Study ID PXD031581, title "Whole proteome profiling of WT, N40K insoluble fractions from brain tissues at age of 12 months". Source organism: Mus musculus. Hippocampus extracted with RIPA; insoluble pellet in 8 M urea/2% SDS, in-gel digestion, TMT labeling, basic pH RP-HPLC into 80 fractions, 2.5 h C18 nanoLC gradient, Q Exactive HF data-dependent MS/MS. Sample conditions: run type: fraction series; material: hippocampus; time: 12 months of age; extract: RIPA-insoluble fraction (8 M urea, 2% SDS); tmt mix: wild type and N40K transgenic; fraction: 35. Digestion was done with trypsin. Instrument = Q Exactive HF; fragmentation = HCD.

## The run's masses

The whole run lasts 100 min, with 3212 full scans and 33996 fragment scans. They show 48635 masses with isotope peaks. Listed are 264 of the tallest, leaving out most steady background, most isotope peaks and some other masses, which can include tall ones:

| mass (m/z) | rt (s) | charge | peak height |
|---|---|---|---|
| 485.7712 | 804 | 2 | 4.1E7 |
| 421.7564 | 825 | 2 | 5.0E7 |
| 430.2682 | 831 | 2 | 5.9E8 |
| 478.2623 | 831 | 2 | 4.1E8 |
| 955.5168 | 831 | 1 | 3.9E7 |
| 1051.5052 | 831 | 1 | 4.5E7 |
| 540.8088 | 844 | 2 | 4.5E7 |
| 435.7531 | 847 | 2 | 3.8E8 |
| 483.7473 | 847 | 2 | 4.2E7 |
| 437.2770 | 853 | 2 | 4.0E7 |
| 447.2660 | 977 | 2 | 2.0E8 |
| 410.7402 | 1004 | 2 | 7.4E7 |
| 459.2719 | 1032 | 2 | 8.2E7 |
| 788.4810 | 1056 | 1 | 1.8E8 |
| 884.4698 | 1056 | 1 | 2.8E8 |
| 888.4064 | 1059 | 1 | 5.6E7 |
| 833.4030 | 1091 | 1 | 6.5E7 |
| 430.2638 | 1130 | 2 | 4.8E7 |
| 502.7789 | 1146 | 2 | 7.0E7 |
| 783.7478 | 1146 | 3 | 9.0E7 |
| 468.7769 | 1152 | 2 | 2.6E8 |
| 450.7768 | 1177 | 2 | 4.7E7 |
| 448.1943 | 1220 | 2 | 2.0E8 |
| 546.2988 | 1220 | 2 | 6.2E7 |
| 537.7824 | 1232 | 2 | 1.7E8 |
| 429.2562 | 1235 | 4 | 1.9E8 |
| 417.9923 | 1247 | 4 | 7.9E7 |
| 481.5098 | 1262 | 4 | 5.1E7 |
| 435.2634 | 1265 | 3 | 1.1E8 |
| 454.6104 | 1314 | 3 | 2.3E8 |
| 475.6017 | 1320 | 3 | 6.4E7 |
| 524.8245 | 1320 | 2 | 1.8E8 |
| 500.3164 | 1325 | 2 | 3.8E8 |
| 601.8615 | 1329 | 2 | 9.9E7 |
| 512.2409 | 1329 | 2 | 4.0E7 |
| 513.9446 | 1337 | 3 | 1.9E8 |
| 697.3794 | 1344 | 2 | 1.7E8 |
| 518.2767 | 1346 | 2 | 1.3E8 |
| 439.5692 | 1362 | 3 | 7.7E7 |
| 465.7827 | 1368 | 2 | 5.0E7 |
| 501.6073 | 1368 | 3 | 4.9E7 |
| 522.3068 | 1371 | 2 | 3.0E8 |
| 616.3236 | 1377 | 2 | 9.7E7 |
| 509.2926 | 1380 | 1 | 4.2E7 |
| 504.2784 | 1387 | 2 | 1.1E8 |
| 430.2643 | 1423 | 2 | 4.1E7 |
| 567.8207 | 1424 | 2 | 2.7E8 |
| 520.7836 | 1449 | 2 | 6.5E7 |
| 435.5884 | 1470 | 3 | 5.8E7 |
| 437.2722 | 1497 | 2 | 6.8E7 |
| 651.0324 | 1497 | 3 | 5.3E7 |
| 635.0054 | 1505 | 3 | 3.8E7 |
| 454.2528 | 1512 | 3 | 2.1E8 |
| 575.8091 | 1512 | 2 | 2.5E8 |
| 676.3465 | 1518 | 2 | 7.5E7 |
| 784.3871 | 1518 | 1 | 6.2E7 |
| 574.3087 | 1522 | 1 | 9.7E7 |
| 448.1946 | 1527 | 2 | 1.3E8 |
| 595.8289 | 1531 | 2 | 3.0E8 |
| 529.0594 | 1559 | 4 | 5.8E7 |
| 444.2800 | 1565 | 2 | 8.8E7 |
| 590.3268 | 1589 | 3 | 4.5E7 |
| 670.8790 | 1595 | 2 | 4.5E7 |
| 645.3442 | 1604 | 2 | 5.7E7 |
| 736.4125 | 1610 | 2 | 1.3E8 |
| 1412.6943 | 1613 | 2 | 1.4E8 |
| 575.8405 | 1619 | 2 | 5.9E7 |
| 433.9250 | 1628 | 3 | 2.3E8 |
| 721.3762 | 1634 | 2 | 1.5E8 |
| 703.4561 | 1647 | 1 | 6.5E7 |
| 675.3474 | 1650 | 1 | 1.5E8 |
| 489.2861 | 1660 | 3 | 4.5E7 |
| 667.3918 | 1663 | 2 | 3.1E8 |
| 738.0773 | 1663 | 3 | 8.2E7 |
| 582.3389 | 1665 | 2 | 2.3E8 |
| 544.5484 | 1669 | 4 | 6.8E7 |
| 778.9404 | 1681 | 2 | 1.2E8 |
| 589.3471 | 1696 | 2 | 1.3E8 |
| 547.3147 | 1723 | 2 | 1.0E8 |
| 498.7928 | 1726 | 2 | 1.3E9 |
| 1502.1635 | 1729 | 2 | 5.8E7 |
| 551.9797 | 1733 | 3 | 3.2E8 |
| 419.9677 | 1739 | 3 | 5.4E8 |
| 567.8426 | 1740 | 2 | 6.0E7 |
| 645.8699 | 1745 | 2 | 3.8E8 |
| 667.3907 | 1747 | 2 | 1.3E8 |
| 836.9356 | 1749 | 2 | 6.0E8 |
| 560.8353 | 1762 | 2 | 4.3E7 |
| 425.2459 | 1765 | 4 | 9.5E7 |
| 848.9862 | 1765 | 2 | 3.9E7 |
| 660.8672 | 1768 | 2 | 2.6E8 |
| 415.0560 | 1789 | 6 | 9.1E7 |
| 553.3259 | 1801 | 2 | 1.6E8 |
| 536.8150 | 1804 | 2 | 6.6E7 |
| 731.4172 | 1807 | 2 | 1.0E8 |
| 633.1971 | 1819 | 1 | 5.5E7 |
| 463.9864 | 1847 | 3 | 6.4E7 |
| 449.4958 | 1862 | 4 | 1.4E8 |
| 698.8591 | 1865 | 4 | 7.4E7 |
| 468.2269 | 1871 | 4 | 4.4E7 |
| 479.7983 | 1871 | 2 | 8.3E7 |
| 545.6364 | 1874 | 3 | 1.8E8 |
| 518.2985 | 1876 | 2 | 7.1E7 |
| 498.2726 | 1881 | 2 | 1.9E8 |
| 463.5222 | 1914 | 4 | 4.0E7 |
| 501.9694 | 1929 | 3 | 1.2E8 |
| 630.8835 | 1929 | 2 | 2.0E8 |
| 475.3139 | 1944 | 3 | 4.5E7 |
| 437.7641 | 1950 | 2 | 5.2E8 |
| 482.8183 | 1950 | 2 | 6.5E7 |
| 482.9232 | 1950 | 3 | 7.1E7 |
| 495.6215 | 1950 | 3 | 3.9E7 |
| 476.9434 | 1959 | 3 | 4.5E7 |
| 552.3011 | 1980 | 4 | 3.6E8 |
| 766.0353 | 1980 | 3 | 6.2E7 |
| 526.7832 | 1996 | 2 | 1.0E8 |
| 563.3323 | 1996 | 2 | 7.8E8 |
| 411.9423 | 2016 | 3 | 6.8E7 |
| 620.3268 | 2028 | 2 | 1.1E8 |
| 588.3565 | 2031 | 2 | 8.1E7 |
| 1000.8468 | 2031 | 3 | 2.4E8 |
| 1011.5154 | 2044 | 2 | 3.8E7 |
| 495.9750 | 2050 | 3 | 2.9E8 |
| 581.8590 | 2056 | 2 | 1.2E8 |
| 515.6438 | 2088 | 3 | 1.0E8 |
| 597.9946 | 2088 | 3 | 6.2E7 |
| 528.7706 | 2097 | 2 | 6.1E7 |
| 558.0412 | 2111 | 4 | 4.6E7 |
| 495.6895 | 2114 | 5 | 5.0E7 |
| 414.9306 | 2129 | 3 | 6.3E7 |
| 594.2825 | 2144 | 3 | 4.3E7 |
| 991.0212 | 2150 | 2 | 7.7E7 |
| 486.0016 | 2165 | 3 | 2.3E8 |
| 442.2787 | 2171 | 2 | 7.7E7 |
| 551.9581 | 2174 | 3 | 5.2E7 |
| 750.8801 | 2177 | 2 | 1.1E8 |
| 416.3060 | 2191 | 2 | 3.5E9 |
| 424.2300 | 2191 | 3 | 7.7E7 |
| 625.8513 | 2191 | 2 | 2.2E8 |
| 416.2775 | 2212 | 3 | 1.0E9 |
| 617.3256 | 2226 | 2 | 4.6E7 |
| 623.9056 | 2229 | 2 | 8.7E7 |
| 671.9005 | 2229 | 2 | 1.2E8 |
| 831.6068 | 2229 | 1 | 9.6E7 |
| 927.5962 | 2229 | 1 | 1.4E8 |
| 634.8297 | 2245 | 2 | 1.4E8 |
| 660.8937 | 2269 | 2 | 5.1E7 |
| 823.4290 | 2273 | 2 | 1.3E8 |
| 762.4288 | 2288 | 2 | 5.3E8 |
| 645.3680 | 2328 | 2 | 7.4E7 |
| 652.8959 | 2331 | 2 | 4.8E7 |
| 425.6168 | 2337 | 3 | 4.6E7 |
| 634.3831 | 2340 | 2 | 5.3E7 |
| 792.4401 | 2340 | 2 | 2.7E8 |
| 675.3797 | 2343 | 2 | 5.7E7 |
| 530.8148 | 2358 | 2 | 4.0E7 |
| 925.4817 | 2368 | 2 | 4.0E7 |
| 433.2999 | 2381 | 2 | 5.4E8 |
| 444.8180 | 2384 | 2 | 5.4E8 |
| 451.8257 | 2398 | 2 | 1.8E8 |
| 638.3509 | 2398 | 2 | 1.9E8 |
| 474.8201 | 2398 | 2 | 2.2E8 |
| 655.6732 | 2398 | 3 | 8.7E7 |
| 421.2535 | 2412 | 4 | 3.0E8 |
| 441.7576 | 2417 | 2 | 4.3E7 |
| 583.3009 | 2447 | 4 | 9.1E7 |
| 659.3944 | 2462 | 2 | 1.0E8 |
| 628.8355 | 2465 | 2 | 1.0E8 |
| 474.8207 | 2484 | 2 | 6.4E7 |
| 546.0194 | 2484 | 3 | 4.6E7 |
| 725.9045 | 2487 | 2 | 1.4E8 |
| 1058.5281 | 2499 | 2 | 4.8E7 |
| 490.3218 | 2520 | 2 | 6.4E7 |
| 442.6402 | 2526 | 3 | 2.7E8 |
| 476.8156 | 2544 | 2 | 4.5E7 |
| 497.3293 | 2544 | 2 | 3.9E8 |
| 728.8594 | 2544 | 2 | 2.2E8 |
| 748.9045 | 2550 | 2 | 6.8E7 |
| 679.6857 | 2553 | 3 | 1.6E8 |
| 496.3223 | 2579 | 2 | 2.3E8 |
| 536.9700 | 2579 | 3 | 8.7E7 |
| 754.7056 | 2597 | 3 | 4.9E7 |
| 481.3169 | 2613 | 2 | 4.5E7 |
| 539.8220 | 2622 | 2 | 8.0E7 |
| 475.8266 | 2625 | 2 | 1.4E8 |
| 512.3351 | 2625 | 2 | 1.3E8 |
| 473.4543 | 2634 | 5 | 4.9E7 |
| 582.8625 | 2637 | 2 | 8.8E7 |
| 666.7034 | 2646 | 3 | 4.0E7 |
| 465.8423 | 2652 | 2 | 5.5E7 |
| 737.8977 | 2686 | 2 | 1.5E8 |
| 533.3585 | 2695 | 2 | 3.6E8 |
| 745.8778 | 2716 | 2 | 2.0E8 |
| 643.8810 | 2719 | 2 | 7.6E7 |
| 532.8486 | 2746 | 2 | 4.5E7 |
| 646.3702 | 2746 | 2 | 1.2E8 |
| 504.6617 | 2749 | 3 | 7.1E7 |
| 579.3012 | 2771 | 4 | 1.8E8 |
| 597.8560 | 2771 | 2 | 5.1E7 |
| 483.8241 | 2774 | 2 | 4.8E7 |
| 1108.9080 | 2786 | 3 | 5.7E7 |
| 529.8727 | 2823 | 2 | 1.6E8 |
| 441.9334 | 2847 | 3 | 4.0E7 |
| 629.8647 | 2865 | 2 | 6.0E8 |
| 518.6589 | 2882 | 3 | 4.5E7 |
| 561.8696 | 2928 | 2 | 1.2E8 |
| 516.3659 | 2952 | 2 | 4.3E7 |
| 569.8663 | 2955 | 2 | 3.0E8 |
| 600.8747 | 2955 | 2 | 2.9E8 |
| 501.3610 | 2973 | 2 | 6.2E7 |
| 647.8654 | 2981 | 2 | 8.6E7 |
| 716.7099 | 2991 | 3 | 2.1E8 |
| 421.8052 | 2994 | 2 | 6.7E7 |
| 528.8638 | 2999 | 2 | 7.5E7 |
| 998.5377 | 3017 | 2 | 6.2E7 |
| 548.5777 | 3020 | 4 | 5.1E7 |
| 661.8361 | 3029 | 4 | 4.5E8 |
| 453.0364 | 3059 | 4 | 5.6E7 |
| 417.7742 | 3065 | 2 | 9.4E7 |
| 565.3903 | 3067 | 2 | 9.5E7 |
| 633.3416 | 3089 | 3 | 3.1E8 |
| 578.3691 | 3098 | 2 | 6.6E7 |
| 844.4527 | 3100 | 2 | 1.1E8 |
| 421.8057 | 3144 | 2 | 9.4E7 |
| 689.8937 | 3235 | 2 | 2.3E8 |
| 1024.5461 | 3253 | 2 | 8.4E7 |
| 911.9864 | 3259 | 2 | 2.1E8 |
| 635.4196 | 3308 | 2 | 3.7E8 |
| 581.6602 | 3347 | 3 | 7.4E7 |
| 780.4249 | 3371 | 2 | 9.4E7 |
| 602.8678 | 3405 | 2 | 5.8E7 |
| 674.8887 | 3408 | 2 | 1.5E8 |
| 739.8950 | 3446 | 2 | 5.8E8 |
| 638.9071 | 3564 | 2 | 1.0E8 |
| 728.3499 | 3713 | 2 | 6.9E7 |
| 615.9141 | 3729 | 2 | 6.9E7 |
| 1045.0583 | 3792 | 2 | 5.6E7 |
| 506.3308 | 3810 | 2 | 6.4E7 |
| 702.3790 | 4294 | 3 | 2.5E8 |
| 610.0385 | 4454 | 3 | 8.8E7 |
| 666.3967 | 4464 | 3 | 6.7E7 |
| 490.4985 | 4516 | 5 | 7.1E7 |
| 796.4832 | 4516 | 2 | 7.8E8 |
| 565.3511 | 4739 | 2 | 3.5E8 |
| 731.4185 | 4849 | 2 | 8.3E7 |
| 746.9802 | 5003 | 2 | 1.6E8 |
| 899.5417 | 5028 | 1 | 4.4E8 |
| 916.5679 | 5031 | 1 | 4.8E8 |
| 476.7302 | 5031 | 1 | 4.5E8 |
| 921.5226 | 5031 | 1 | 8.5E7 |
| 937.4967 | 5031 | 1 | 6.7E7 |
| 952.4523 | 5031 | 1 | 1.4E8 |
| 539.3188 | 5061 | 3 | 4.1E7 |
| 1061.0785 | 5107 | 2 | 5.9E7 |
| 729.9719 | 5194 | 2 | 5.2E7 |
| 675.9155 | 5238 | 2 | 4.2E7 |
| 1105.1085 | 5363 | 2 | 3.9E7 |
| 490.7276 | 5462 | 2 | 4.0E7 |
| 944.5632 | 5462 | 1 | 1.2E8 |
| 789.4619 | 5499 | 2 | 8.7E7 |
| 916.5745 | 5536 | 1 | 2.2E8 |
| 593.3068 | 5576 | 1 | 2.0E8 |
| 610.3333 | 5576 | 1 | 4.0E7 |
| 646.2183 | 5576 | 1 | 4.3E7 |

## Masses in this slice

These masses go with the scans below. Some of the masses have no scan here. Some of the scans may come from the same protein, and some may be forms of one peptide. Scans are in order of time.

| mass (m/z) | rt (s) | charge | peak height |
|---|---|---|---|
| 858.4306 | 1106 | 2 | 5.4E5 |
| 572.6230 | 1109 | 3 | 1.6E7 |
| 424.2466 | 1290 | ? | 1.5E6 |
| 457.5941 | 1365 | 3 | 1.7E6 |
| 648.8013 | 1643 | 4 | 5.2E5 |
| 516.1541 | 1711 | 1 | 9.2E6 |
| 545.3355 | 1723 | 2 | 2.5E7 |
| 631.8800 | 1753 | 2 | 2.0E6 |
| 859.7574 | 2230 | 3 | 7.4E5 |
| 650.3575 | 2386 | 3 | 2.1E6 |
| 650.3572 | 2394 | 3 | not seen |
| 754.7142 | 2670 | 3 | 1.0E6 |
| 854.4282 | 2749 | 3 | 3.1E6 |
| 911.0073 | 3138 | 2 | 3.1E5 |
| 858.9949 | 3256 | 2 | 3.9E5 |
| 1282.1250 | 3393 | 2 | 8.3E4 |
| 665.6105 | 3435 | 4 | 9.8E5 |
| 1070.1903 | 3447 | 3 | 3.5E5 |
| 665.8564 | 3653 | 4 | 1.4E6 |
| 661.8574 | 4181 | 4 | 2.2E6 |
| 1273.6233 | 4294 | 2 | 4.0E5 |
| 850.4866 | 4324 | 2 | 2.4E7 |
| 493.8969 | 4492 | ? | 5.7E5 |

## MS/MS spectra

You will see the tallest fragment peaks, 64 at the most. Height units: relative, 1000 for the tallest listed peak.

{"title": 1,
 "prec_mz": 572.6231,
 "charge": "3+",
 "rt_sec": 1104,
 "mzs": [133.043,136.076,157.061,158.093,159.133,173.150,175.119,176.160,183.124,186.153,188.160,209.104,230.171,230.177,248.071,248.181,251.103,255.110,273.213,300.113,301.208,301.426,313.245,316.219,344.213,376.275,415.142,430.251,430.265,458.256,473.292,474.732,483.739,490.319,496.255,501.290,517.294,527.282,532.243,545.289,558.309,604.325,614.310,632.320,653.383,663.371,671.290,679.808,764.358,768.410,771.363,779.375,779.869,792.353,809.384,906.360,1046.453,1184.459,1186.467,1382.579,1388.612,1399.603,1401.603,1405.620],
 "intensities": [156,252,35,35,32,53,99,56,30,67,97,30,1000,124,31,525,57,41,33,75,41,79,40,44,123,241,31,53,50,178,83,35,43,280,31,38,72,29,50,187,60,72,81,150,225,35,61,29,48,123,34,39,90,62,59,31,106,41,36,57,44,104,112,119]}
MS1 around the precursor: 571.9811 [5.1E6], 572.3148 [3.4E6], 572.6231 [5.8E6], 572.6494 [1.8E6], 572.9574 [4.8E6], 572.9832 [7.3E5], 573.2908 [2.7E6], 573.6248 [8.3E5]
Peak labels: y1 376.275 | y2 490.319 | y3 653.383 | y4 768.410 | b1 344.213 | b2 458.256 | b3 545.289 | b4 632.320 | b5 792.353 | b6²⁺ 474.732 | b7²⁺ 532.243 | y2-NH3 473.292 | b3-H2O 527.282 | b4-H2O 614.310 | b7-NH3 1046.453 | a1 316.219 | a2 430.265 | a3 517.294 | a4 604.325 | a5 764.358 | C(cam) immonium 133.043 | Y immonium 136.076 | cleaved tag 230.171
Possible sequences:
1. [+229.1629]-NNSSC[+57.0215]RN[+0.9840]YNK[+229.1629] - 0.99

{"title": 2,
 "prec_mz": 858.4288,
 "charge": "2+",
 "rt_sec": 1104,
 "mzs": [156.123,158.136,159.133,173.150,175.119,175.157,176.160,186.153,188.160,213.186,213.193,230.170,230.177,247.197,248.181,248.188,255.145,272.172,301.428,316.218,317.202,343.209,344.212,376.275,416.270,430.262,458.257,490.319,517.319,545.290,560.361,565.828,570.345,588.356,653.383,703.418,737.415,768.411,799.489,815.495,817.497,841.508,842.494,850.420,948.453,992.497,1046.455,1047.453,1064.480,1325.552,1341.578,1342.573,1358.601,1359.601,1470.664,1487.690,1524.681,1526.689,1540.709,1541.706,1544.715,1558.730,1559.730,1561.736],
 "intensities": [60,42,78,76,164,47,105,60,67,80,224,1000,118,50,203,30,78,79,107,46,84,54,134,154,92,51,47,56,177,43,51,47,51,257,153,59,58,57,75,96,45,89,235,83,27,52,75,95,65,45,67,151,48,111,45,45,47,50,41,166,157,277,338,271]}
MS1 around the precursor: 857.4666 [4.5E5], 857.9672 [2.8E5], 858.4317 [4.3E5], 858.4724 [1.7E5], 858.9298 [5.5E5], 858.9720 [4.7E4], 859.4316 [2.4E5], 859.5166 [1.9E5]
The same neutral mass as scan 1, in a different charge state and at about the same time. Shared peaks include that scan's b1, b2, b3, y1, y2, y3 and y4.
Peak labels: y1 376.275 | y2 490.319 | y3 653.383 | y4 768.411 | b1 344.212 | b2 458.257 | b3 545.290 | b6 948.453 | b7-NH3 1046.455 | a1 316.218 | a2 430.262 | cleaved tag 230.170 | b7-NH3+i 1047.453
Possible sequences:
1. [+229.1629]-NNSSC[+57.0215]RN[+0.9840]YNK[+229.1629] - 0.90

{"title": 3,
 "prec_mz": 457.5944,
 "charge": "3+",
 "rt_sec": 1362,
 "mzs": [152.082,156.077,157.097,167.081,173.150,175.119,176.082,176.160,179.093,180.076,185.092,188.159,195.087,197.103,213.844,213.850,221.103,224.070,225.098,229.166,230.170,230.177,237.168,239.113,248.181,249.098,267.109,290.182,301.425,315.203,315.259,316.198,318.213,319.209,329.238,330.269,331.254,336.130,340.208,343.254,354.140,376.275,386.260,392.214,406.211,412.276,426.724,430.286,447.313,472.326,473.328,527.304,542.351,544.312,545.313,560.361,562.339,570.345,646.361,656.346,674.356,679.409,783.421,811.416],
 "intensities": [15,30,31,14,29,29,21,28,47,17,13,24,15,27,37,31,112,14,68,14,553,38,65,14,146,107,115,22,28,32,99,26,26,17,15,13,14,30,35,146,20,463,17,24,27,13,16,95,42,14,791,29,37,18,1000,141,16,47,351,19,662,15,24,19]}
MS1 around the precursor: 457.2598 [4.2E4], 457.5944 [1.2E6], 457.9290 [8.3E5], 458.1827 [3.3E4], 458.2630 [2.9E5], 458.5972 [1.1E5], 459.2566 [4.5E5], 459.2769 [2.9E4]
Peak labels: y1 376.275 | y2 473.328 | y2²⁺ 237.168 | y3 560.361 | b1 343.254 | b2 430.286 | b3 545.313 | b4 674.356 | b5 811.416 | b5²⁺ 406.211 | y3-H2O 542.351 | y4-H2O 679.409 | y4-H2O²⁺ 340.208 | b2-H2O 412.276 | b3-H2O 527.304 | b4-H2O 656.346 | a1 315.259 | a4 646.361 | a5 783.421 | internal SP-CO 157.097 | internal SP-H2O 167.081 | internal SP 185.092 | internal HS-CO 197.103 | internal HS 225.098 | internal EH-CO 239.113 | internal EH-H2O 249.098 | internal EH 267.109 | internal EHS-H2O 336.130 | internal EHS 354.140 | cleaved tag 230.170
Possible sequences:
1. [+229.1629]-ISN[+0.9840]EHSPK[+229.1629] - 0.99

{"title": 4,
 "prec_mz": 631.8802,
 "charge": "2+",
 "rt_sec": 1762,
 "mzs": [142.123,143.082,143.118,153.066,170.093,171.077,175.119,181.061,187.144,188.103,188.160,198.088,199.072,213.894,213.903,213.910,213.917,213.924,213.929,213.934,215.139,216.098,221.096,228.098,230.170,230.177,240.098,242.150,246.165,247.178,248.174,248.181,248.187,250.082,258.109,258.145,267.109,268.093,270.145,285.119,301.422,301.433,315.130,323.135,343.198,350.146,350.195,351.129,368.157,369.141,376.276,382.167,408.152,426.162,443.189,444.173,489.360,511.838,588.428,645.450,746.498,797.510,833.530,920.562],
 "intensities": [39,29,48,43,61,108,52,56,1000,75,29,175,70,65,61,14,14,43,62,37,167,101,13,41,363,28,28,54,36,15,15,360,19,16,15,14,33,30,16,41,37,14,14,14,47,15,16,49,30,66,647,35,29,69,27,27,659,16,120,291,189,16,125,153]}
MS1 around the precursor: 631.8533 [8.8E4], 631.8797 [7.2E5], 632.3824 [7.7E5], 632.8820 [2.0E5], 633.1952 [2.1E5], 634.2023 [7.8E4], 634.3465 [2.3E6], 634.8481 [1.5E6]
Peak labels: y1 376.276 | y2 489.360 | y3 588.428 | y4 645.450 | y5 746.498 | y6 833.530 | y7 920.562 | b2 215.139 | b3 343.198 | a2 187.144 | internal QS-CO 188.103 | internal QS-H2O 198.088 | internal QS 216.098 | internal IQ 242.150 | internal TGV 258.145 | cleaved tag 230.170
Possible sequences:
1. TIQSSTGVIK[+229.1629] - 0.99

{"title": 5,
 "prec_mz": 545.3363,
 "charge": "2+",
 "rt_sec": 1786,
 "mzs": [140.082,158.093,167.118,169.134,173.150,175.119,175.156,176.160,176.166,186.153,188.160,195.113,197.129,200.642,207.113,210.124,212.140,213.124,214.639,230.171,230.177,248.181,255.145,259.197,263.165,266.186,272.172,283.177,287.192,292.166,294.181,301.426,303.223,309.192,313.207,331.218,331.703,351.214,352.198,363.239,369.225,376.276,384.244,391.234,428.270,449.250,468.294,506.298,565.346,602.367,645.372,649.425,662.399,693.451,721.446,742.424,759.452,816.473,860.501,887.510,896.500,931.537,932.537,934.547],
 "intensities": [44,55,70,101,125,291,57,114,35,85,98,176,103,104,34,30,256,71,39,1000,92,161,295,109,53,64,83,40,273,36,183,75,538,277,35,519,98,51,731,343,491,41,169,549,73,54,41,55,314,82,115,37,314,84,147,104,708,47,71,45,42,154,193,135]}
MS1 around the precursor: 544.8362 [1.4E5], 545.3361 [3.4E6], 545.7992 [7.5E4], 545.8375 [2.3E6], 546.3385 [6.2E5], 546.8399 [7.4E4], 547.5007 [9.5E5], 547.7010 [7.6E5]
Peak labels: y1 175.119 | y2 272.172 | y3 369.225 | y4 468.294 | y5 565.346 | y5²⁺ 283.177 | y6 662.399 | y6²⁺ 331.703 | y7 759.452 | b1 331.218 | b2 428.270 | b5 721.446 | y1-NH3 158.093 | y2-NH3 255.145 | y3-H2O 351.214 | y3-NH3 352.198 | y6-NH3 645.372 | y7-NH3 742.424 | a1 303.223 | a5 693.451 | internal PP-CO 167.118 | internal PV-CO 169.134 | internal PP 195.113 | internal PV 197.129 | internal PPP 292.166 | internal PPV 294.181 | internal PPPV 391.234 | cleaved tag 230.171
Possible sequences:
1. [+229.1629]-TPPPVPPR - 0.99

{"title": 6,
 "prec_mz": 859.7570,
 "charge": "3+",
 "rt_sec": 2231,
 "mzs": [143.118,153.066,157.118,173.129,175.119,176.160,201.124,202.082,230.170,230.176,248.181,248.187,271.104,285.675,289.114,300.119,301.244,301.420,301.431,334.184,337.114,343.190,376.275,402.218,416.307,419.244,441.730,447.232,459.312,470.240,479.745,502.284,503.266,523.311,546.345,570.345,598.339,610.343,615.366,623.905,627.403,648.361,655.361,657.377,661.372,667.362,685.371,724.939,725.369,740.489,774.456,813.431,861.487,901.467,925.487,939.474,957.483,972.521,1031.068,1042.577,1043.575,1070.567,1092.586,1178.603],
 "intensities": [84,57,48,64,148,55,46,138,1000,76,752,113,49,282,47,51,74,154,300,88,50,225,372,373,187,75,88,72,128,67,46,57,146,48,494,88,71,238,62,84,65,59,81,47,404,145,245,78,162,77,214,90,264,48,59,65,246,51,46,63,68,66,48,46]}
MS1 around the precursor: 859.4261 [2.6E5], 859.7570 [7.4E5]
Peak labels: y1 376.275 | y2 523.311 | y3 610.343 | y4 725.369 | y6 925.487 | b2 402.218 | y2-CH4SO 459.312 | y3-CH4SO 546.345 | y4-CH4SO 661.372 | y5-CH4SO 774.456 | y6-CH4SO 861.487 | y9-CH4SO 1178.603 | b4-CH4SO 598.339 | b5-CH4SO 685.371 | b6-CH4SO 813.431 | b8-CH4SO 957.483 | b9-CH4SO 1070.567 | cleaved tag 230.170
Possible sequences:
1. [+229.1629]-GDM[+15.9949]ISQSGLSNSTESLDSM[+15.9949]K[+229.1629] - 0.90

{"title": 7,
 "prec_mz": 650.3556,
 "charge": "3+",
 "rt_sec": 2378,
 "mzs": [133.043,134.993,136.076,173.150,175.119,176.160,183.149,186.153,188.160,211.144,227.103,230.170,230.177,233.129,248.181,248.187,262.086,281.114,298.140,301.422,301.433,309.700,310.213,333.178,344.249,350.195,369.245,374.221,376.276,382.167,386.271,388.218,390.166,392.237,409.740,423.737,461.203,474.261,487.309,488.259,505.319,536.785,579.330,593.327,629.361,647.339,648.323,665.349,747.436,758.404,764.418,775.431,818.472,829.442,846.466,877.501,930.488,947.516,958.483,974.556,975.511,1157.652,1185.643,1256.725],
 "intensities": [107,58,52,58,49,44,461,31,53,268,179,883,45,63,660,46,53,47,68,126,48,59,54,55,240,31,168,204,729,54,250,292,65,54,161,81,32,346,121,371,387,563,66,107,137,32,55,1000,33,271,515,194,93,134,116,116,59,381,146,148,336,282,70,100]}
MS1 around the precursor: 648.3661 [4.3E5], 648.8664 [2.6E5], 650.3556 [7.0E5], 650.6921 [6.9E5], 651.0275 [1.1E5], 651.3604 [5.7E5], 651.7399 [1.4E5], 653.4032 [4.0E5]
Peak labels: y1 376.276 | y2 505.319 | y3 665.349 | y3²⁺ 333.178 | y4 764.418 | y5 877.501 | y6 974.556 | b1 386.271 | b4 775.431 | b4²⁺ 388.218 | b5 846.466 | b5²⁺ 423.737 | b6 975.511 | b6²⁺ 488.259 | b7²⁺ 536.785 | b8 1185.643 | b8²⁺ 593.327 | y2-H2O 487.309 | y3-H2O 647.339 | y3-NH3 648.323 | b3-NH3 629.361 | b4-NH3 758.404 | b5-NH3 829.442 | b6-NH3 958.483 | a4 747.436 | a5 818.472 | a6 947.516 | a8 1157.652 | internal PL-CO 183.149 | internal PL 211.144 | internal EP 227.103 | internal AEP 298.140 | internal PLV 310.213 | internal PYE 390.166 | internal PYEA 461.203 | C(cam) immonium 133.043 | Y immonium 136.076 | cleaved tag 230.170
Possible sequences:
1. [+229.1629]-RPYEAEPLVC[+57.0215]EK[+229.1629] - 0.99

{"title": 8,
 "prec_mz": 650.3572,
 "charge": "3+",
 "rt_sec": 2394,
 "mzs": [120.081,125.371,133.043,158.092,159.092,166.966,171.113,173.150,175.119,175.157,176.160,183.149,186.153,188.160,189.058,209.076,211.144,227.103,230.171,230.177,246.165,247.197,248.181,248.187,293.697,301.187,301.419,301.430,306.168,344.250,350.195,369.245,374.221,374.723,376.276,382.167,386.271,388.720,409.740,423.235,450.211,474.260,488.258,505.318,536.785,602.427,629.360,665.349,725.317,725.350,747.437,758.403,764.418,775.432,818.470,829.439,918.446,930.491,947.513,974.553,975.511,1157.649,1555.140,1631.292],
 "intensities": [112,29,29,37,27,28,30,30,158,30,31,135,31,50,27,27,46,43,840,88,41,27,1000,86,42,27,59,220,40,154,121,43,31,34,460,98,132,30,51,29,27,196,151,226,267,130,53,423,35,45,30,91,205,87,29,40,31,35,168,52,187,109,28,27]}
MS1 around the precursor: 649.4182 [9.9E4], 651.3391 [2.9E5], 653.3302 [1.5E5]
Same precursor as scan 7 and at about the same time. Shared peaks include that scan's b6, b6²⁺, b7²⁺, y1, y2, y3, y4 and y6.
Peak labels: y1 376.276 | y2 505.318 | y3 665.349 | y4 764.418 | y6 974.553 | b1 386.271 | b4 775.432 | b6 975.511 | b6²⁺ 488.258 | b7²⁺ 536.785 | b3-NH3 629.360 | b4-NH3 758.403 | b5-NH3 829.439 | a4 747.437 | a6 947.513 | C(cam) immonium 133.043 | cleaved tag 230.171
Possible sequences:
1. [+229.1629]-RPYEAEPLVC[+57.0215]EK[+229.1629] - 0.99

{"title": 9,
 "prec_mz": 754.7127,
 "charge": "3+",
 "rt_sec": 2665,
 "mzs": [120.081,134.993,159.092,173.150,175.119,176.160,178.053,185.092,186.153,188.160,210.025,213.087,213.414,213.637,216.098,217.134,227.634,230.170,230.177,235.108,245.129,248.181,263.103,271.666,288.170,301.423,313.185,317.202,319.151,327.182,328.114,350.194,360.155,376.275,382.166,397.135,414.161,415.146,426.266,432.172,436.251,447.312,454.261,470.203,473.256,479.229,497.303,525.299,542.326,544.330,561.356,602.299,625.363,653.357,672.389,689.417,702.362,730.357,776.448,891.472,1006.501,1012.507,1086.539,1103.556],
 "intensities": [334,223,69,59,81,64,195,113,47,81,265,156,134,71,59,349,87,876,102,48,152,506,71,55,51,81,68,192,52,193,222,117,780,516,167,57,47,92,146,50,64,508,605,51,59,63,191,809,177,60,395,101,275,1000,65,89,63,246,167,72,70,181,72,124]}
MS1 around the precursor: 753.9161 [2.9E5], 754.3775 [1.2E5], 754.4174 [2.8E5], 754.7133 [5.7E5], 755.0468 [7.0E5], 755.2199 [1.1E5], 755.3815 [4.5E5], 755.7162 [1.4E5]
Peak labels: y1 376.275 | y2 447.312 | y3 561.356 | y4 689.417 | y5 776.448 | y6 891.472 | y7 1006.501 | y8 1103.556 | b1 317.202 | b2 454.261 | b2²⁺ 227.634 | b3 525.299 | b4 653.357 | b4²⁺ 327.182 | b7 1012.507 | y3-NH3 544.330 | y4-NH3 672.389 | b2-H2O 436.251 | a2 426.266 | a3 497.303 | a4 625.363 | internal PD-CO 185.092 | internal PD 213.087 | internal SQ 216.098 | internal PF-CO 217.134 | internal FD-CO 235.108 | internal PF 245.129 | internal FD 263.103 | internal PDD 328.114 | internal PFD 360.155 | internal PDDS 415.146 | F immonium 120.081 | cleaved tag 230.170
Possible sequences:
1. [+229.1629]-SHAQPFDFPDDSQNAK[+229.1629] - 0.99

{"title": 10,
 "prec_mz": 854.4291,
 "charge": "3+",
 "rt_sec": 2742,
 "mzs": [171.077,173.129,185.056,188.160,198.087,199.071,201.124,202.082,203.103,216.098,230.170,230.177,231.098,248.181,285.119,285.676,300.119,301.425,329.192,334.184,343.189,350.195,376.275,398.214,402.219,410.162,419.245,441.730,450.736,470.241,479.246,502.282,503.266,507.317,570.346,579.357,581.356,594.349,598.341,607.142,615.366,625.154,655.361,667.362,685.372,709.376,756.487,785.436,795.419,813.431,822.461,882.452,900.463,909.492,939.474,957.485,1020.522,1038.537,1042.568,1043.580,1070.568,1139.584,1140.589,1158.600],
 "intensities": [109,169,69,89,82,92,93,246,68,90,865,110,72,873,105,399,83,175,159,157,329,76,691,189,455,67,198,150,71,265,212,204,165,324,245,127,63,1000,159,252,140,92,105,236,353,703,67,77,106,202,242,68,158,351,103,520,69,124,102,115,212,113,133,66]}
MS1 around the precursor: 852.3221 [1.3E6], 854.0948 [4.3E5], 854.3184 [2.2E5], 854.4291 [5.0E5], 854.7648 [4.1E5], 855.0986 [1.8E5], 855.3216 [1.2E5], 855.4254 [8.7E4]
Compared with scan 6, this peptide measures about 15.98 Da lighter. Shared peaks include scan 6's b2 and y1. Moved by the same mass: scan 6's y2 to 507.317, y3 to 594.349, y4 to 709.376, y6 to 909.492.
Peak labels: y1 376.275 | y2 507.317 | y3 594.349 | y4 709.376 | y5 822.461 | y6 909.492 | y7 1038.537 | y8 1139.584 | b2 402.219 | y7-H2O 1020.522 | b4-CH4SO 598.341 | b5-CH4SO 685.372 | b6-CH4SO 813.431 | b7-CH4SO 900.463 | b8-CH4SO 957.485 | b9-CH4SO 1070.568 | cleaved tag 230.170 | y8+i 1140.589
Possible sequences:
1. [+229.1629]-GDM[+15.9949]ISQSGLSNSTESLDSMK[+229.1629] - 0.90

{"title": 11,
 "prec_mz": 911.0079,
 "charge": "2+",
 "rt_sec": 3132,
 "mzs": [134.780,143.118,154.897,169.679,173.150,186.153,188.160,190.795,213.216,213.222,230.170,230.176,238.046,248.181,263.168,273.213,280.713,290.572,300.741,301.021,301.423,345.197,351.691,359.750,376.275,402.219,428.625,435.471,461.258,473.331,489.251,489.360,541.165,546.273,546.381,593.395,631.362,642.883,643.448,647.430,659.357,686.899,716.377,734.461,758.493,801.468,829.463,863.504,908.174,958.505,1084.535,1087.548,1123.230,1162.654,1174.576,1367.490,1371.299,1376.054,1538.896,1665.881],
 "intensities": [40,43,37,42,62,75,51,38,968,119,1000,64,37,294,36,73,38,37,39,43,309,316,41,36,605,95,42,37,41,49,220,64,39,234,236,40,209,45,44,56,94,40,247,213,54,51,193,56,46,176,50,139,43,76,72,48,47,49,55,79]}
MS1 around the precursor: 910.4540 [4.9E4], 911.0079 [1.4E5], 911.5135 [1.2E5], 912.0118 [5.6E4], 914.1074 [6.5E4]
Peak labels: y1 376.275 | y2 489.360 | y3 546.381 | y4 647.430 | y5 734.461 | y6 863.504 | y9 1162.654 | b1 345.197 | b2 402.219 | b3 489.251 | b4 546.273 | b5 659.357 | b6 716.377 | b7 829.463 | b8 958.505 | b9 1087.548 | b10 1174.576 | a3 461.258 | a5 631.362 | a7 801.468 | cleaved tag 230.170
Possible sequences:
1. [+229.1629]-DGSGLGLEESTGLK[+229.1629] - 0.99

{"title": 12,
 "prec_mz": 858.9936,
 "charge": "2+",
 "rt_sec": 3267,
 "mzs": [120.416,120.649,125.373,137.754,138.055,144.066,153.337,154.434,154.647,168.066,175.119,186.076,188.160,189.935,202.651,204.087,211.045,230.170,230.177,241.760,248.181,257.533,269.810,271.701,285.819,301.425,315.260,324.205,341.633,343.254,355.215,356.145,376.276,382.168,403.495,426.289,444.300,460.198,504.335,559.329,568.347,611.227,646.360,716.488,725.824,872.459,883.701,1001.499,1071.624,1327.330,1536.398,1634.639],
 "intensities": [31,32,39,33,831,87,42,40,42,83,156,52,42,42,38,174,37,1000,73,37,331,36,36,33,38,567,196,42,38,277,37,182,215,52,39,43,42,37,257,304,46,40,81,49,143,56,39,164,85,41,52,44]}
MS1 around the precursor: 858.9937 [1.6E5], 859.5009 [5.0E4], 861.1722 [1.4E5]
Peak labels: y1 376.276 | y2 504.335 | y4 716.488 | y7 1071.624 | b1 343.254 | b2 444.300 | b3 559.329 | b4 646.360 | b6 872.459 | b7 1001.499 | b2-H2O 426.289 | a1 315.260 | internal PEE 356.145 | cleaved tag 230.170
Possible sequences:
1. [+229.1629]-ITDSPEEIVQK[+229.1629] - 0.99

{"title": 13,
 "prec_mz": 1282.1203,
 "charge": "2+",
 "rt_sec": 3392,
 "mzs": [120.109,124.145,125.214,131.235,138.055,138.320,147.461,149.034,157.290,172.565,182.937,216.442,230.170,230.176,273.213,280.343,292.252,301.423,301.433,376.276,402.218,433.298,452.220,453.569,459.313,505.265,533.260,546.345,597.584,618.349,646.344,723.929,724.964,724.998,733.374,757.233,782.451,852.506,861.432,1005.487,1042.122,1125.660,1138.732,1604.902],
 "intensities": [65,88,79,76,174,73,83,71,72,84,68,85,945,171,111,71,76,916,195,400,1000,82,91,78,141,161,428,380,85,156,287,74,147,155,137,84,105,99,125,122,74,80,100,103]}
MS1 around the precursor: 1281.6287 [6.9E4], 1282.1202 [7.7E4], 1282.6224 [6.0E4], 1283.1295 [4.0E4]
Peak labels: y1 376.276 | b2 402.218 | b3 533.260 | b4 646.344 | b5 733.374 | b6 861.432 | b8 1005.487 | y2-CH4SO 459.313 | y3-CH4SO 546.345 | a3 505.265 | a4 618.349 | cleaved tag 230.170
Possible sequences:
1. [+229.1629]-GDMISQSGLSN[+0.9840]STESLDSM[+15.9949]K[+229.1629] picked at isotope +1 - 0.65
2. [+229.1629]-GDMISQSGLSNSTESLDSM[+15.9949]K[+229.1629] picked at isotope +2 - 0.10
3. anything else - 0.25

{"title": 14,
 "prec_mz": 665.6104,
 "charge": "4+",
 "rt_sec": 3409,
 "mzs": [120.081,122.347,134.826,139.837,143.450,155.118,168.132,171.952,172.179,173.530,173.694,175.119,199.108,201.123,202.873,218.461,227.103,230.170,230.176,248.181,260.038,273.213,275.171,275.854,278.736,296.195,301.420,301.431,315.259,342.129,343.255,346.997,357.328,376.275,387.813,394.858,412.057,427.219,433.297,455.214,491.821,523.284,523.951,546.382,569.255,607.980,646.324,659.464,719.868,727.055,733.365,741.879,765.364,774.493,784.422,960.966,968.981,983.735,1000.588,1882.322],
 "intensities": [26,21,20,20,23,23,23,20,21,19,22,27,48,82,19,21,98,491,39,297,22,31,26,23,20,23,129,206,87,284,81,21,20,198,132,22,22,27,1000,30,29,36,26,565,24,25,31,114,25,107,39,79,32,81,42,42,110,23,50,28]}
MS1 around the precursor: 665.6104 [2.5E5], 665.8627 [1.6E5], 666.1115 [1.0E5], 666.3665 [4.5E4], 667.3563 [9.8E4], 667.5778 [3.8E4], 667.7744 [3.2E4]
Peak labels: y1 376.275 | y2 433.297 | y3 546.382 | y4 659.464 | y5 774.493 | y7 1000.588 | b1 343.255 | b10-NH3²⁺ 765.364 | a1 315.259 | internal PE-CO 199.108 | internal PE 227.103 | internal PED 342.129 | internal LPED 455.214 | cleaved tag 230.170
Possible sequences:
1. [+229.1629]-LM[+15.9949]EREERENNLPEDILGK[+229.1629] - 0.90

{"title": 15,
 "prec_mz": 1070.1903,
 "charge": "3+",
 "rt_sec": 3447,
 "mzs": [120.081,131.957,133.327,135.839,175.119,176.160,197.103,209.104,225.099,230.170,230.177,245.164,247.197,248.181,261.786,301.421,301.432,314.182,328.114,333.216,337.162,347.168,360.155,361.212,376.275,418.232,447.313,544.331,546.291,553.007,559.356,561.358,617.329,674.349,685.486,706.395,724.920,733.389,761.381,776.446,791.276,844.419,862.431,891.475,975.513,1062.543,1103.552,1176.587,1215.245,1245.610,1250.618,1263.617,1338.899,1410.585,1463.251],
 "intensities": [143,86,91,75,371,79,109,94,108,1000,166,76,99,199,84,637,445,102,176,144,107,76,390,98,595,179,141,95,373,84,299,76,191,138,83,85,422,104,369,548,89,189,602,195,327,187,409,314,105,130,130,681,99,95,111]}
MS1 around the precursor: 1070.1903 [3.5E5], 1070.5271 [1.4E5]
Against scan 9, the neutral mass is about 946.43 Da heavier. Shared peaks include that scan's y1, y2, y3, y5, y6 and y8. Shifted by that mass: that scan's b1 to 1263.617 (b11 here).
Peak labels: y1 376.275 | y2 447.313 | y3 561.358 | y5 776.446 | y6 891.475 | y8 1103.552 | y9 1250.618 | b1 361.212 | b2 418.232 | b3 546.291 | b4 617.329 | b5 674.349 | b6 761.381 | b7 862.431 | b8 975.513 | b9 1062.543 | b10 1176.587 | b11 1263.617 | y3-NH3 544.331 | b7-H2O 844.419 | b11-H2O 1245.610 | a1 333.216 | a6 733.389 | internal SH-CO 197.103 | internal HA 209.104 | internal SH 225.099 | internal PDD 328.114 | internal HAQ 337.162 | internal PFD 360.155 | F immonium 120.081 | cleaved tag 230.170
Possible sequences:
1. [+229.1629]-MGQAGSTISNSHAQPFDFPDDSQNAK[+229.1629] - 0.99

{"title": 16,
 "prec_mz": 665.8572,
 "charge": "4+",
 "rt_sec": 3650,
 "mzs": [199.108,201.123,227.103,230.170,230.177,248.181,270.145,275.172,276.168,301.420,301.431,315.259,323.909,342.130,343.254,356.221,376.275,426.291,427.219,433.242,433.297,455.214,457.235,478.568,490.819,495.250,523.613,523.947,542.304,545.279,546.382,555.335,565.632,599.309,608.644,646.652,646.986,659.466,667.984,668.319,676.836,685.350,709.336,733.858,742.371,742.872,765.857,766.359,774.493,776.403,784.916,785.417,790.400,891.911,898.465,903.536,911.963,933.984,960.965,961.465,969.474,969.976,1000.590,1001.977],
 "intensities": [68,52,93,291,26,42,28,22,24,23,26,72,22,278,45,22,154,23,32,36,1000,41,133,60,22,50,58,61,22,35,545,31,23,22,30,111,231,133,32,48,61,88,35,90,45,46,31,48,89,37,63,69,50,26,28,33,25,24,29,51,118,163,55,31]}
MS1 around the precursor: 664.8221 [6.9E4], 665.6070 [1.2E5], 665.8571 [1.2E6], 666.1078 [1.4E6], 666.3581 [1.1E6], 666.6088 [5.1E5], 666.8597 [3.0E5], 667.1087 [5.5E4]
Peak labels: y1 376.275 | y2 433.297 | y3 546.382 | y4 659.466 | y5 774.493 | y6 903.536 | y7 1000.590 | b1 343.254 | b14³⁺ 667.984 | b2-CH4SO 426.291 | b3-CH4SO 555.335 | b10-NH3²⁺ 765.857 | a1 315.259 | internal PE-CO 199.108 | internal PE 227.103 | internal PED 342.130 | internal N[+0.9840]LPE 455.214 | cleaved tag 230.170 | b14³⁺+i 668.319 | b10-NH3²⁺+i 766.359
Possible sequences:
1. [+229.1629]-LM[+15.9949]EREERENN[+0.9840]LPEDILGK[+229.1629] - 0.35
2. [+229.1629]-LM[+15.9949]EREEREN[+0.9840]NLPEDILGK[+229.1629] - 0.35
3. [+229.1629]-LM[+15.9949]EREERENNLPEDILGK[+229.1629] picked at isotope +1 - 0.05
4. [+229.1629]-LM[+15.9949]EREER[+0.9840]ENNLPEDILGK[+229.1629] - 0.05
5. anything else - 0.20

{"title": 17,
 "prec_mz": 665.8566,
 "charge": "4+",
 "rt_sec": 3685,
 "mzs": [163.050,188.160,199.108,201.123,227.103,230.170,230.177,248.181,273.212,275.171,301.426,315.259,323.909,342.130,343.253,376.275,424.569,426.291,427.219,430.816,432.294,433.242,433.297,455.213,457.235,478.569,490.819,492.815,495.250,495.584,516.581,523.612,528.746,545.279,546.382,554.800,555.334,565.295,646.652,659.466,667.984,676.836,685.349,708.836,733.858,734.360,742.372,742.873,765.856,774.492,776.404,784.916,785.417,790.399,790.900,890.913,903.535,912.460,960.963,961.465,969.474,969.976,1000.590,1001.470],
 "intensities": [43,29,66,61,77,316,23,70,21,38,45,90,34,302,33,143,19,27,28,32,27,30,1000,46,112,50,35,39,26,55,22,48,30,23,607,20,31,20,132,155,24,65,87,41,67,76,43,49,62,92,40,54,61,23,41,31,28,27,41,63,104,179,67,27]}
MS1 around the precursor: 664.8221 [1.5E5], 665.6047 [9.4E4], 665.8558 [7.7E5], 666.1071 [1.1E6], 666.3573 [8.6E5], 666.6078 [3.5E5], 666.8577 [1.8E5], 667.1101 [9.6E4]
Peak labels: y1 376.275 | y2 433.297 | y3 546.382 | y4 659.466 | y5 774.492 | y6 903.535 | y7 1000.590 | b1 343.253 | b9³⁺ 478.569 | b10³⁺ 516.581 | b14²⁺ 1001.470 | b14³⁺ 667.984 | b2-CH4SO 426.291 | b3-CH4SO 555.334 | b9-NH3²⁺ 708.836 | b10-NH3²⁺ 765.856 | a1 315.259 | internal PE-CO 199.108 | internal PE 227.103 | internal PED 342.130 | internal LPED 455.213 | cleaved tag 230.170
Possible sequences:
1. [+229.1629]-LM[+15.9949]ER[+0.9840]EERENNLPEDILGK[+229.1629] - 0.30
2. [+229.1629]-LM[+15.9949]EREEREN[+0.9840]NLPEDILGK[+229.1629] - 0.25
3. [+229.1629]-LM[+15.9949]EREERENN[+0.9840]LPEDILGK[+229.1629] - 0.25
4. [+229.1629]-LM[+15.9949]EREER[+0.9840]ENNLPEDILGK[+229.1629] - 0.05

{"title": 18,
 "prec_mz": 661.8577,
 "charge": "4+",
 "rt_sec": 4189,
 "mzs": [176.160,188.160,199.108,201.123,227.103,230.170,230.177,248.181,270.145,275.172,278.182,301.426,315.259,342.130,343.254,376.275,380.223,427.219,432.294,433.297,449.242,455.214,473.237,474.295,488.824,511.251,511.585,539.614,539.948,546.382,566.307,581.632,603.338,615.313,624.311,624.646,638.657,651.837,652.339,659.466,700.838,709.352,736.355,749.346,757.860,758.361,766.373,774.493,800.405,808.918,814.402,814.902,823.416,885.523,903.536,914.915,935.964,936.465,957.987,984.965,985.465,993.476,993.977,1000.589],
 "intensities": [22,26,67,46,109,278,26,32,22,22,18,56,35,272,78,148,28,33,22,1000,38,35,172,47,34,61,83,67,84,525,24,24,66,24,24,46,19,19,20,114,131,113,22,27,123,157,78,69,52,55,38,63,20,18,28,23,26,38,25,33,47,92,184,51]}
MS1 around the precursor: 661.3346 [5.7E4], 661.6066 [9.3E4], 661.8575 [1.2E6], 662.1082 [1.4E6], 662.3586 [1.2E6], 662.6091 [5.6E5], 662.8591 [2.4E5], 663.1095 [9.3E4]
Relative to scan 14, this peptide measures about 15.01 Da lighter. Recurring here: that scan's b1, y1, y2, y3, y4, y5 and y7.
Peak labels: y1 376.275 | y2 433.297 | y3 546.382 | y4 659.466 | y5 774.493 | y6 903.536 | y7 1000.589 | b1 343.254 | b2 474.295 | b3 603.338 | b4²⁺ 380.223 | b8²⁺ 651.837 | b9²⁺ 709.352 | b9³⁺ 473.237 | b10²⁺ 766.373 | b10³⁺ 511.251 | b13²⁺ 935.964 | b13³⁺ 624.311 | b14²⁺ 993.476 | y6-H2O 885.523 | b9-NH3²⁺ 700.838 | b10-NH3²⁺ 757.860 | b11-NH3²⁺ 814.402 | b14-NH3²⁺ 984.965 | a1 315.259 | internal PE-CO 199.108 | internal PE 227.103 | internal PED 342.130 | internal LPED 455.214 | cleaved tag 230.170 | b10³⁺+i 511.585 | b13³⁺+i 624.646 | b8²⁺+i 652.339 | b10-NH3²⁺+i 758.361 | b11-NH3²⁺+i 814.902 | b13²⁺+i 936.465 | b14-NH3²⁺+i 985.465 | b14²⁺+i 993.977
Possible sequences:
1. [+229.1629]-LMEREEREN[+0.9840]NLPEDILGK[+229.1629] - 0.80
2. anything else - 0.20

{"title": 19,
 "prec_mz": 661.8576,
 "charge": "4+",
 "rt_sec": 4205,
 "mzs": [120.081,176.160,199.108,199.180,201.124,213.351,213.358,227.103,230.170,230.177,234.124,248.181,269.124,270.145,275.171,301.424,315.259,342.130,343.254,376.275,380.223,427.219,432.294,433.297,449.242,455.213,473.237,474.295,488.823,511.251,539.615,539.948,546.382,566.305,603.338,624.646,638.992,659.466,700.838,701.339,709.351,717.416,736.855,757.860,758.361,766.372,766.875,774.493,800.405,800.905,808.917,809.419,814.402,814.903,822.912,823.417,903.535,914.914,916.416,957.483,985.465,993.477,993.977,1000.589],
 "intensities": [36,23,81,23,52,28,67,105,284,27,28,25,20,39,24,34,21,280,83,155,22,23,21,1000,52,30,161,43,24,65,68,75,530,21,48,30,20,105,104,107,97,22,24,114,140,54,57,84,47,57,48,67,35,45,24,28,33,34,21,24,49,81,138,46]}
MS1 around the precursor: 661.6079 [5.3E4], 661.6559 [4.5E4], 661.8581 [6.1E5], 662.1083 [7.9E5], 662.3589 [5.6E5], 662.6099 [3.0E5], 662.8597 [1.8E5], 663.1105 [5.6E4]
Relative to scan 14, this peptide measures about 15.01 Da lighter. The peaks in common include that scan's b1, y1, y2, y3, y4, y5 and y7.
Peak labels: y1 376.275 | y2 433.297 | y3 546.382 | y4 659.466 | y5 774.493 | y6 903.535 | y7 1000.589 | b1 343.254 | b2 474.295 | b3 603.338 | b4²⁺ 380.223 | b9²⁺ 709.351 | b9³⁺ 473.237 | b10²⁺ 766.372 | b10³⁺ 511.251 | b11²⁺ 822.912 | b14²⁺ 993.477 | b9-NH3²⁺ 700.838 | b10-NH3²⁺ 757.860 | b11-NH3²⁺ 814.402 | a1 315.259 | internal PE-CO 199.108 | internal PE 227.103 | internal PED 342.130 | internal LPED 455.213 | cleaved tag 230.170 | b9-NH3²⁺+i 701.339 | b10-NH3²⁺+i 758.361 | b10²⁺+i 766.875 | b11-NH3²⁺+i 814.903 | b11²⁺+i 823.417 | b14²⁺+i 993.977
Possible sequences:
1. [+229.1629]-LMEREEREN[+0.9840]NLPEDILGK[+229.1629] - 0.80
2. [+229.1629]-LMEREER[+0.9840]ENNLPEDILGK[+229.1629] - 0.10
3. anything else - 0.10

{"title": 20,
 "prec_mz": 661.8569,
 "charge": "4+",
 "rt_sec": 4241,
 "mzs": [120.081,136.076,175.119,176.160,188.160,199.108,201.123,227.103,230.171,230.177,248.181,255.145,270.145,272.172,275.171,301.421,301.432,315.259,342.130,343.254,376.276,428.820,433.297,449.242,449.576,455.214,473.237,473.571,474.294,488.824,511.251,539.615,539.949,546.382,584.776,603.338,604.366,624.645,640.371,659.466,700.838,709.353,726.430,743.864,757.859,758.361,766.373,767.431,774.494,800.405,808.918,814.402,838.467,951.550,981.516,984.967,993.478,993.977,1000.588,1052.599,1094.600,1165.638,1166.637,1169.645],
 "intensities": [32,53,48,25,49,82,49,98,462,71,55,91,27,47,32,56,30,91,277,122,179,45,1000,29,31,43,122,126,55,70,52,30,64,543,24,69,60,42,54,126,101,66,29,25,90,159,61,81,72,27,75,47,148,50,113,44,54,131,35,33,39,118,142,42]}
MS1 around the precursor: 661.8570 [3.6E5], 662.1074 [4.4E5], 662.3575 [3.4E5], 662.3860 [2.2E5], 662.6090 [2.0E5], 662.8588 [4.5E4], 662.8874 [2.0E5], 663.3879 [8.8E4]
Compared with scan 14, this peptide measures about 15.01 Da lighter. Recurring here: scan 14's b1, y1, y2, y3, y4, y5 and y7.
Peak labels: y1 376.276 | y2 433.297 | y3 546.382 | y4 659.466 | y5 774.494 | y7 1000.588 | b1 343.254 | b2 474.294 | b3 603.338 | b9²⁺ 709.353 | b9³⁺ 473.237 | b10²⁺ 766.373 | b10³⁺ 511.251 | b14²⁺ 993.478 | b9-NH3²⁺ 700.838 | b10-NH3²⁺ 757.859 | b11-NH3²⁺ 814.402 | b14-NH3²⁺ 984.967 | a1 315.259 | internal PE-CO 199.108 | internal PE 227.103 | internal PED 342.130 | internal LPED 455.214 | cleaved tag 230.171 | b9³⁺+i 473.571 | b10-NH3²⁺+i 758.361
Possible sequences:
1. [+229.1629]-LMEREEREN[+0.9840]NLPEDILGK[+229.1629] - 0.70
2. [+229.1629]-LMER[+0.9840]EERENNLPEDILGK[+229.1629] - 0.15
3. [+229.1629]-LMEREER[+0.9840]ENNLPEDILGK[+229.1629] - 0.05
4. [+229.1629]-LMEREERENN[+0.9840]LPEDILGK[+229.1629] - 0.05

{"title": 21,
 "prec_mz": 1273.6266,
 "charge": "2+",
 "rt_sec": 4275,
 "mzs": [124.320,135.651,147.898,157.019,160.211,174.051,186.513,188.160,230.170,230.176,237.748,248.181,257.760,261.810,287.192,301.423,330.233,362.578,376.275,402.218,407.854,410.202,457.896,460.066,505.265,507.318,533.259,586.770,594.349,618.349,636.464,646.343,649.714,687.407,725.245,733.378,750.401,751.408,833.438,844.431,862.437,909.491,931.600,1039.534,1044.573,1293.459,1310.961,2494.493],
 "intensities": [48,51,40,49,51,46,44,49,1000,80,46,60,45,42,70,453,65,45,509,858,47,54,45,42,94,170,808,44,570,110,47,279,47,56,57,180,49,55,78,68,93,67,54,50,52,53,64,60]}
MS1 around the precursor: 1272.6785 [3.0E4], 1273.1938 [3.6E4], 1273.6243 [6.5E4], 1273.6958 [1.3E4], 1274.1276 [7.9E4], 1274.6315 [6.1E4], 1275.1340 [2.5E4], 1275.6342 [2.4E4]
Compared with scan 10, the neutral mass is about 15.03 Da lighter. Shared peaks include scan 10's b2, y1, y2, y3 and y6.
Peak labels: y1 376.275 | y2 507.318 | y3 594.349 | y6 909.491 | b1 287.192 | b2 402.218 | b3 533.259 | b4 646.343 | b5 733.378 | a3 505.265 | a4 618.349 | cleaved tag 230.170
Possible sequences:
1. [+229.1629]-GDMISQSGLSN[+0.9840]STESLDSMK[+229.1629] - 0.50
2. [+229.1629]-GDMISQSGLSNSTESLDSMK[+229.1629] picked at isotope +1 - 0.20
3. [+229.1629]-GDMISQ[+0.9840]SGLSNSTESLDSMK[+229.1629] - 0.15

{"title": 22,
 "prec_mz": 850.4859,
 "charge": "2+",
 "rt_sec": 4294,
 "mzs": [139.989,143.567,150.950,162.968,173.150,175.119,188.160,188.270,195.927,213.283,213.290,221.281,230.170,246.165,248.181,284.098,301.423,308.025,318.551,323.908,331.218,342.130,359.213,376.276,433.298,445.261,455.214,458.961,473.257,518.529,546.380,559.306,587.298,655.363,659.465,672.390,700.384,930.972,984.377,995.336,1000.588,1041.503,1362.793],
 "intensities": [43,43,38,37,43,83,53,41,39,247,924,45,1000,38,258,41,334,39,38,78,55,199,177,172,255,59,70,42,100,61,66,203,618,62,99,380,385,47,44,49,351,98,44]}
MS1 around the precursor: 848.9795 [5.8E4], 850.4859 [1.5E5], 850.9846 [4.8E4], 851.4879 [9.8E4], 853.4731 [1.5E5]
Compared with scan 14, this peptide measures about 959.46 Da lighter. Recurring here: that scan's y1, y2, y3, y4 and y7.
Peak labels: y1 376.276 | y2 433.298 | y3 546.380 | y4 659.465 | y7 1000.588 | b1 359.213 | b2 473.257 | b3 587.298 | b4 700.384 | b7 1041.503 | a1 331.218 | a2 445.261 | a3 559.306 | a4 672.390 | internal PED 342.130 | internal LPED 455.214 | cleaved tag 230.170
Possible sequences:
1. [+229.1629]-ENNLPEDILGK[+229.1629] - 0.99

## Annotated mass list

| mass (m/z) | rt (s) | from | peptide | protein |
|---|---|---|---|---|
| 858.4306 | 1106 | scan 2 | [+229.1629]-NNSSC[+57.0215]RN[+0.9840]YNK[+229.1629] | Gja1 |
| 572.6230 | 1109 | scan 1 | [+229.1629]-NNSSC[+57.0215]RN[+0.9840]YNK[+229.1629] | Gja1 |
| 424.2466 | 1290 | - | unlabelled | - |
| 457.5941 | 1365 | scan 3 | [+229.1629]-ISN[+0.9840]EHSPK[+229.1629] | Dlgap1 |
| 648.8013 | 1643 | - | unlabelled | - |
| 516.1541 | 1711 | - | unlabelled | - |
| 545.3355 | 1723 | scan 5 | [+229.1629]-TPPPVPPR | Dlgap1 (or a close relative) |
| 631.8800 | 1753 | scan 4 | TIQSSTGVIK[+229.1629] | Dlgap1 |
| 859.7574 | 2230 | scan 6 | [+229.1629]-GDM[+15.9949]ISQSGLSNSTESLDSM[+15.9949]K[+229.1629] | Dlgap1 |
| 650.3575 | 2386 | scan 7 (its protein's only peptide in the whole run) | [+229.1629]-RPYEAEPLVC[+57.0215]EK[+229.1629] | Moxd1 (rests on one peptide) |
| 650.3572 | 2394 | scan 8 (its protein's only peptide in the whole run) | [+229.1629]-RPYEAEPLVC[+57.0215]EK[+229.1629] | Moxd1 (rests on one peptide) |
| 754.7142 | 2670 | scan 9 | [+229.1629]-SHAQPFDFPDDSQNAK[+229.1629] | Gja1 |
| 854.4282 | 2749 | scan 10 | [+229.1629]-GDM[+15.9949]ISQSGLSNSTESLDSMK[+229.1629] | Dlgap1 |
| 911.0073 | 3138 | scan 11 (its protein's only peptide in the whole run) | [+229.1629]-DGSGLGLEESTGLK[+229.1629] | Afg2a (rests on one peptide) |
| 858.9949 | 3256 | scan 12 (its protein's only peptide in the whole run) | [+229.1629]-ITDSPEEIVQK[+229.1629] | Wars2 (rests on one peptide) |
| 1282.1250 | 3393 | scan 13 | [+229.1629]-GDMISQSGLSN[+0.9840]STESLDSM[+15.9949]K[+229.1629] picked at isotope +1 (uncertain) | Dlgap1, if the peptide is right |
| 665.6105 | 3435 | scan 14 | [+229.1629]-LM[+15.9949]EREERENNLPEDILGK[+229.1629] | Dlgap1 |
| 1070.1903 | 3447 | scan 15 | [+229.1629]-MGQAGSTISNSHAQPFDFPDDSQNAK[+229.1629] | Gja1 |
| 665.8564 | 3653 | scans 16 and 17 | [+229.1629]-LM[+15.9949]EREERENN[+0.9840]LPEDILGK[+229.1629] (modification uncertain) | Dlgap1 |
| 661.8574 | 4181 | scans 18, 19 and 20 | [+229.1629]-LMEREEREN[+0.9840]NLPEDILGK[+229.1629] (uncertain) | Dlgap1, if the peptide is right |
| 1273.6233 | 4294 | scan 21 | [+229.1629]-GDMISQSGLSN[+0.9840]STESLDSMK[+229.1629] (uncertain) | Dlgap1 |
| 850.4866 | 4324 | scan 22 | [+229.1629]-ENNLPEDILGK[+229.1629] | Dlgap1 |
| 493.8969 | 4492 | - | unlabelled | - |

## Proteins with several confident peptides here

- Scans 1, 2, 9 and 15: 3 peptides of Gap junction alpha-1 protein (Gja1, P23242). These scans cover residues 294-303 and 320-345 of its 382 residues.
- Scans 3, 4, 5, 6, 10, 14, 16, 17, 19, 20, 21 and 22: 6 peptides of Disks large-associated protein 1 (Dlgap1, Q9D415). These scans cover residues 398-405, 531-540, 557-564, 594-613 and 828-845 of its 992 residues. 1 of the peptides could also come from a close relative. Scans 13 and 18 may belong here too.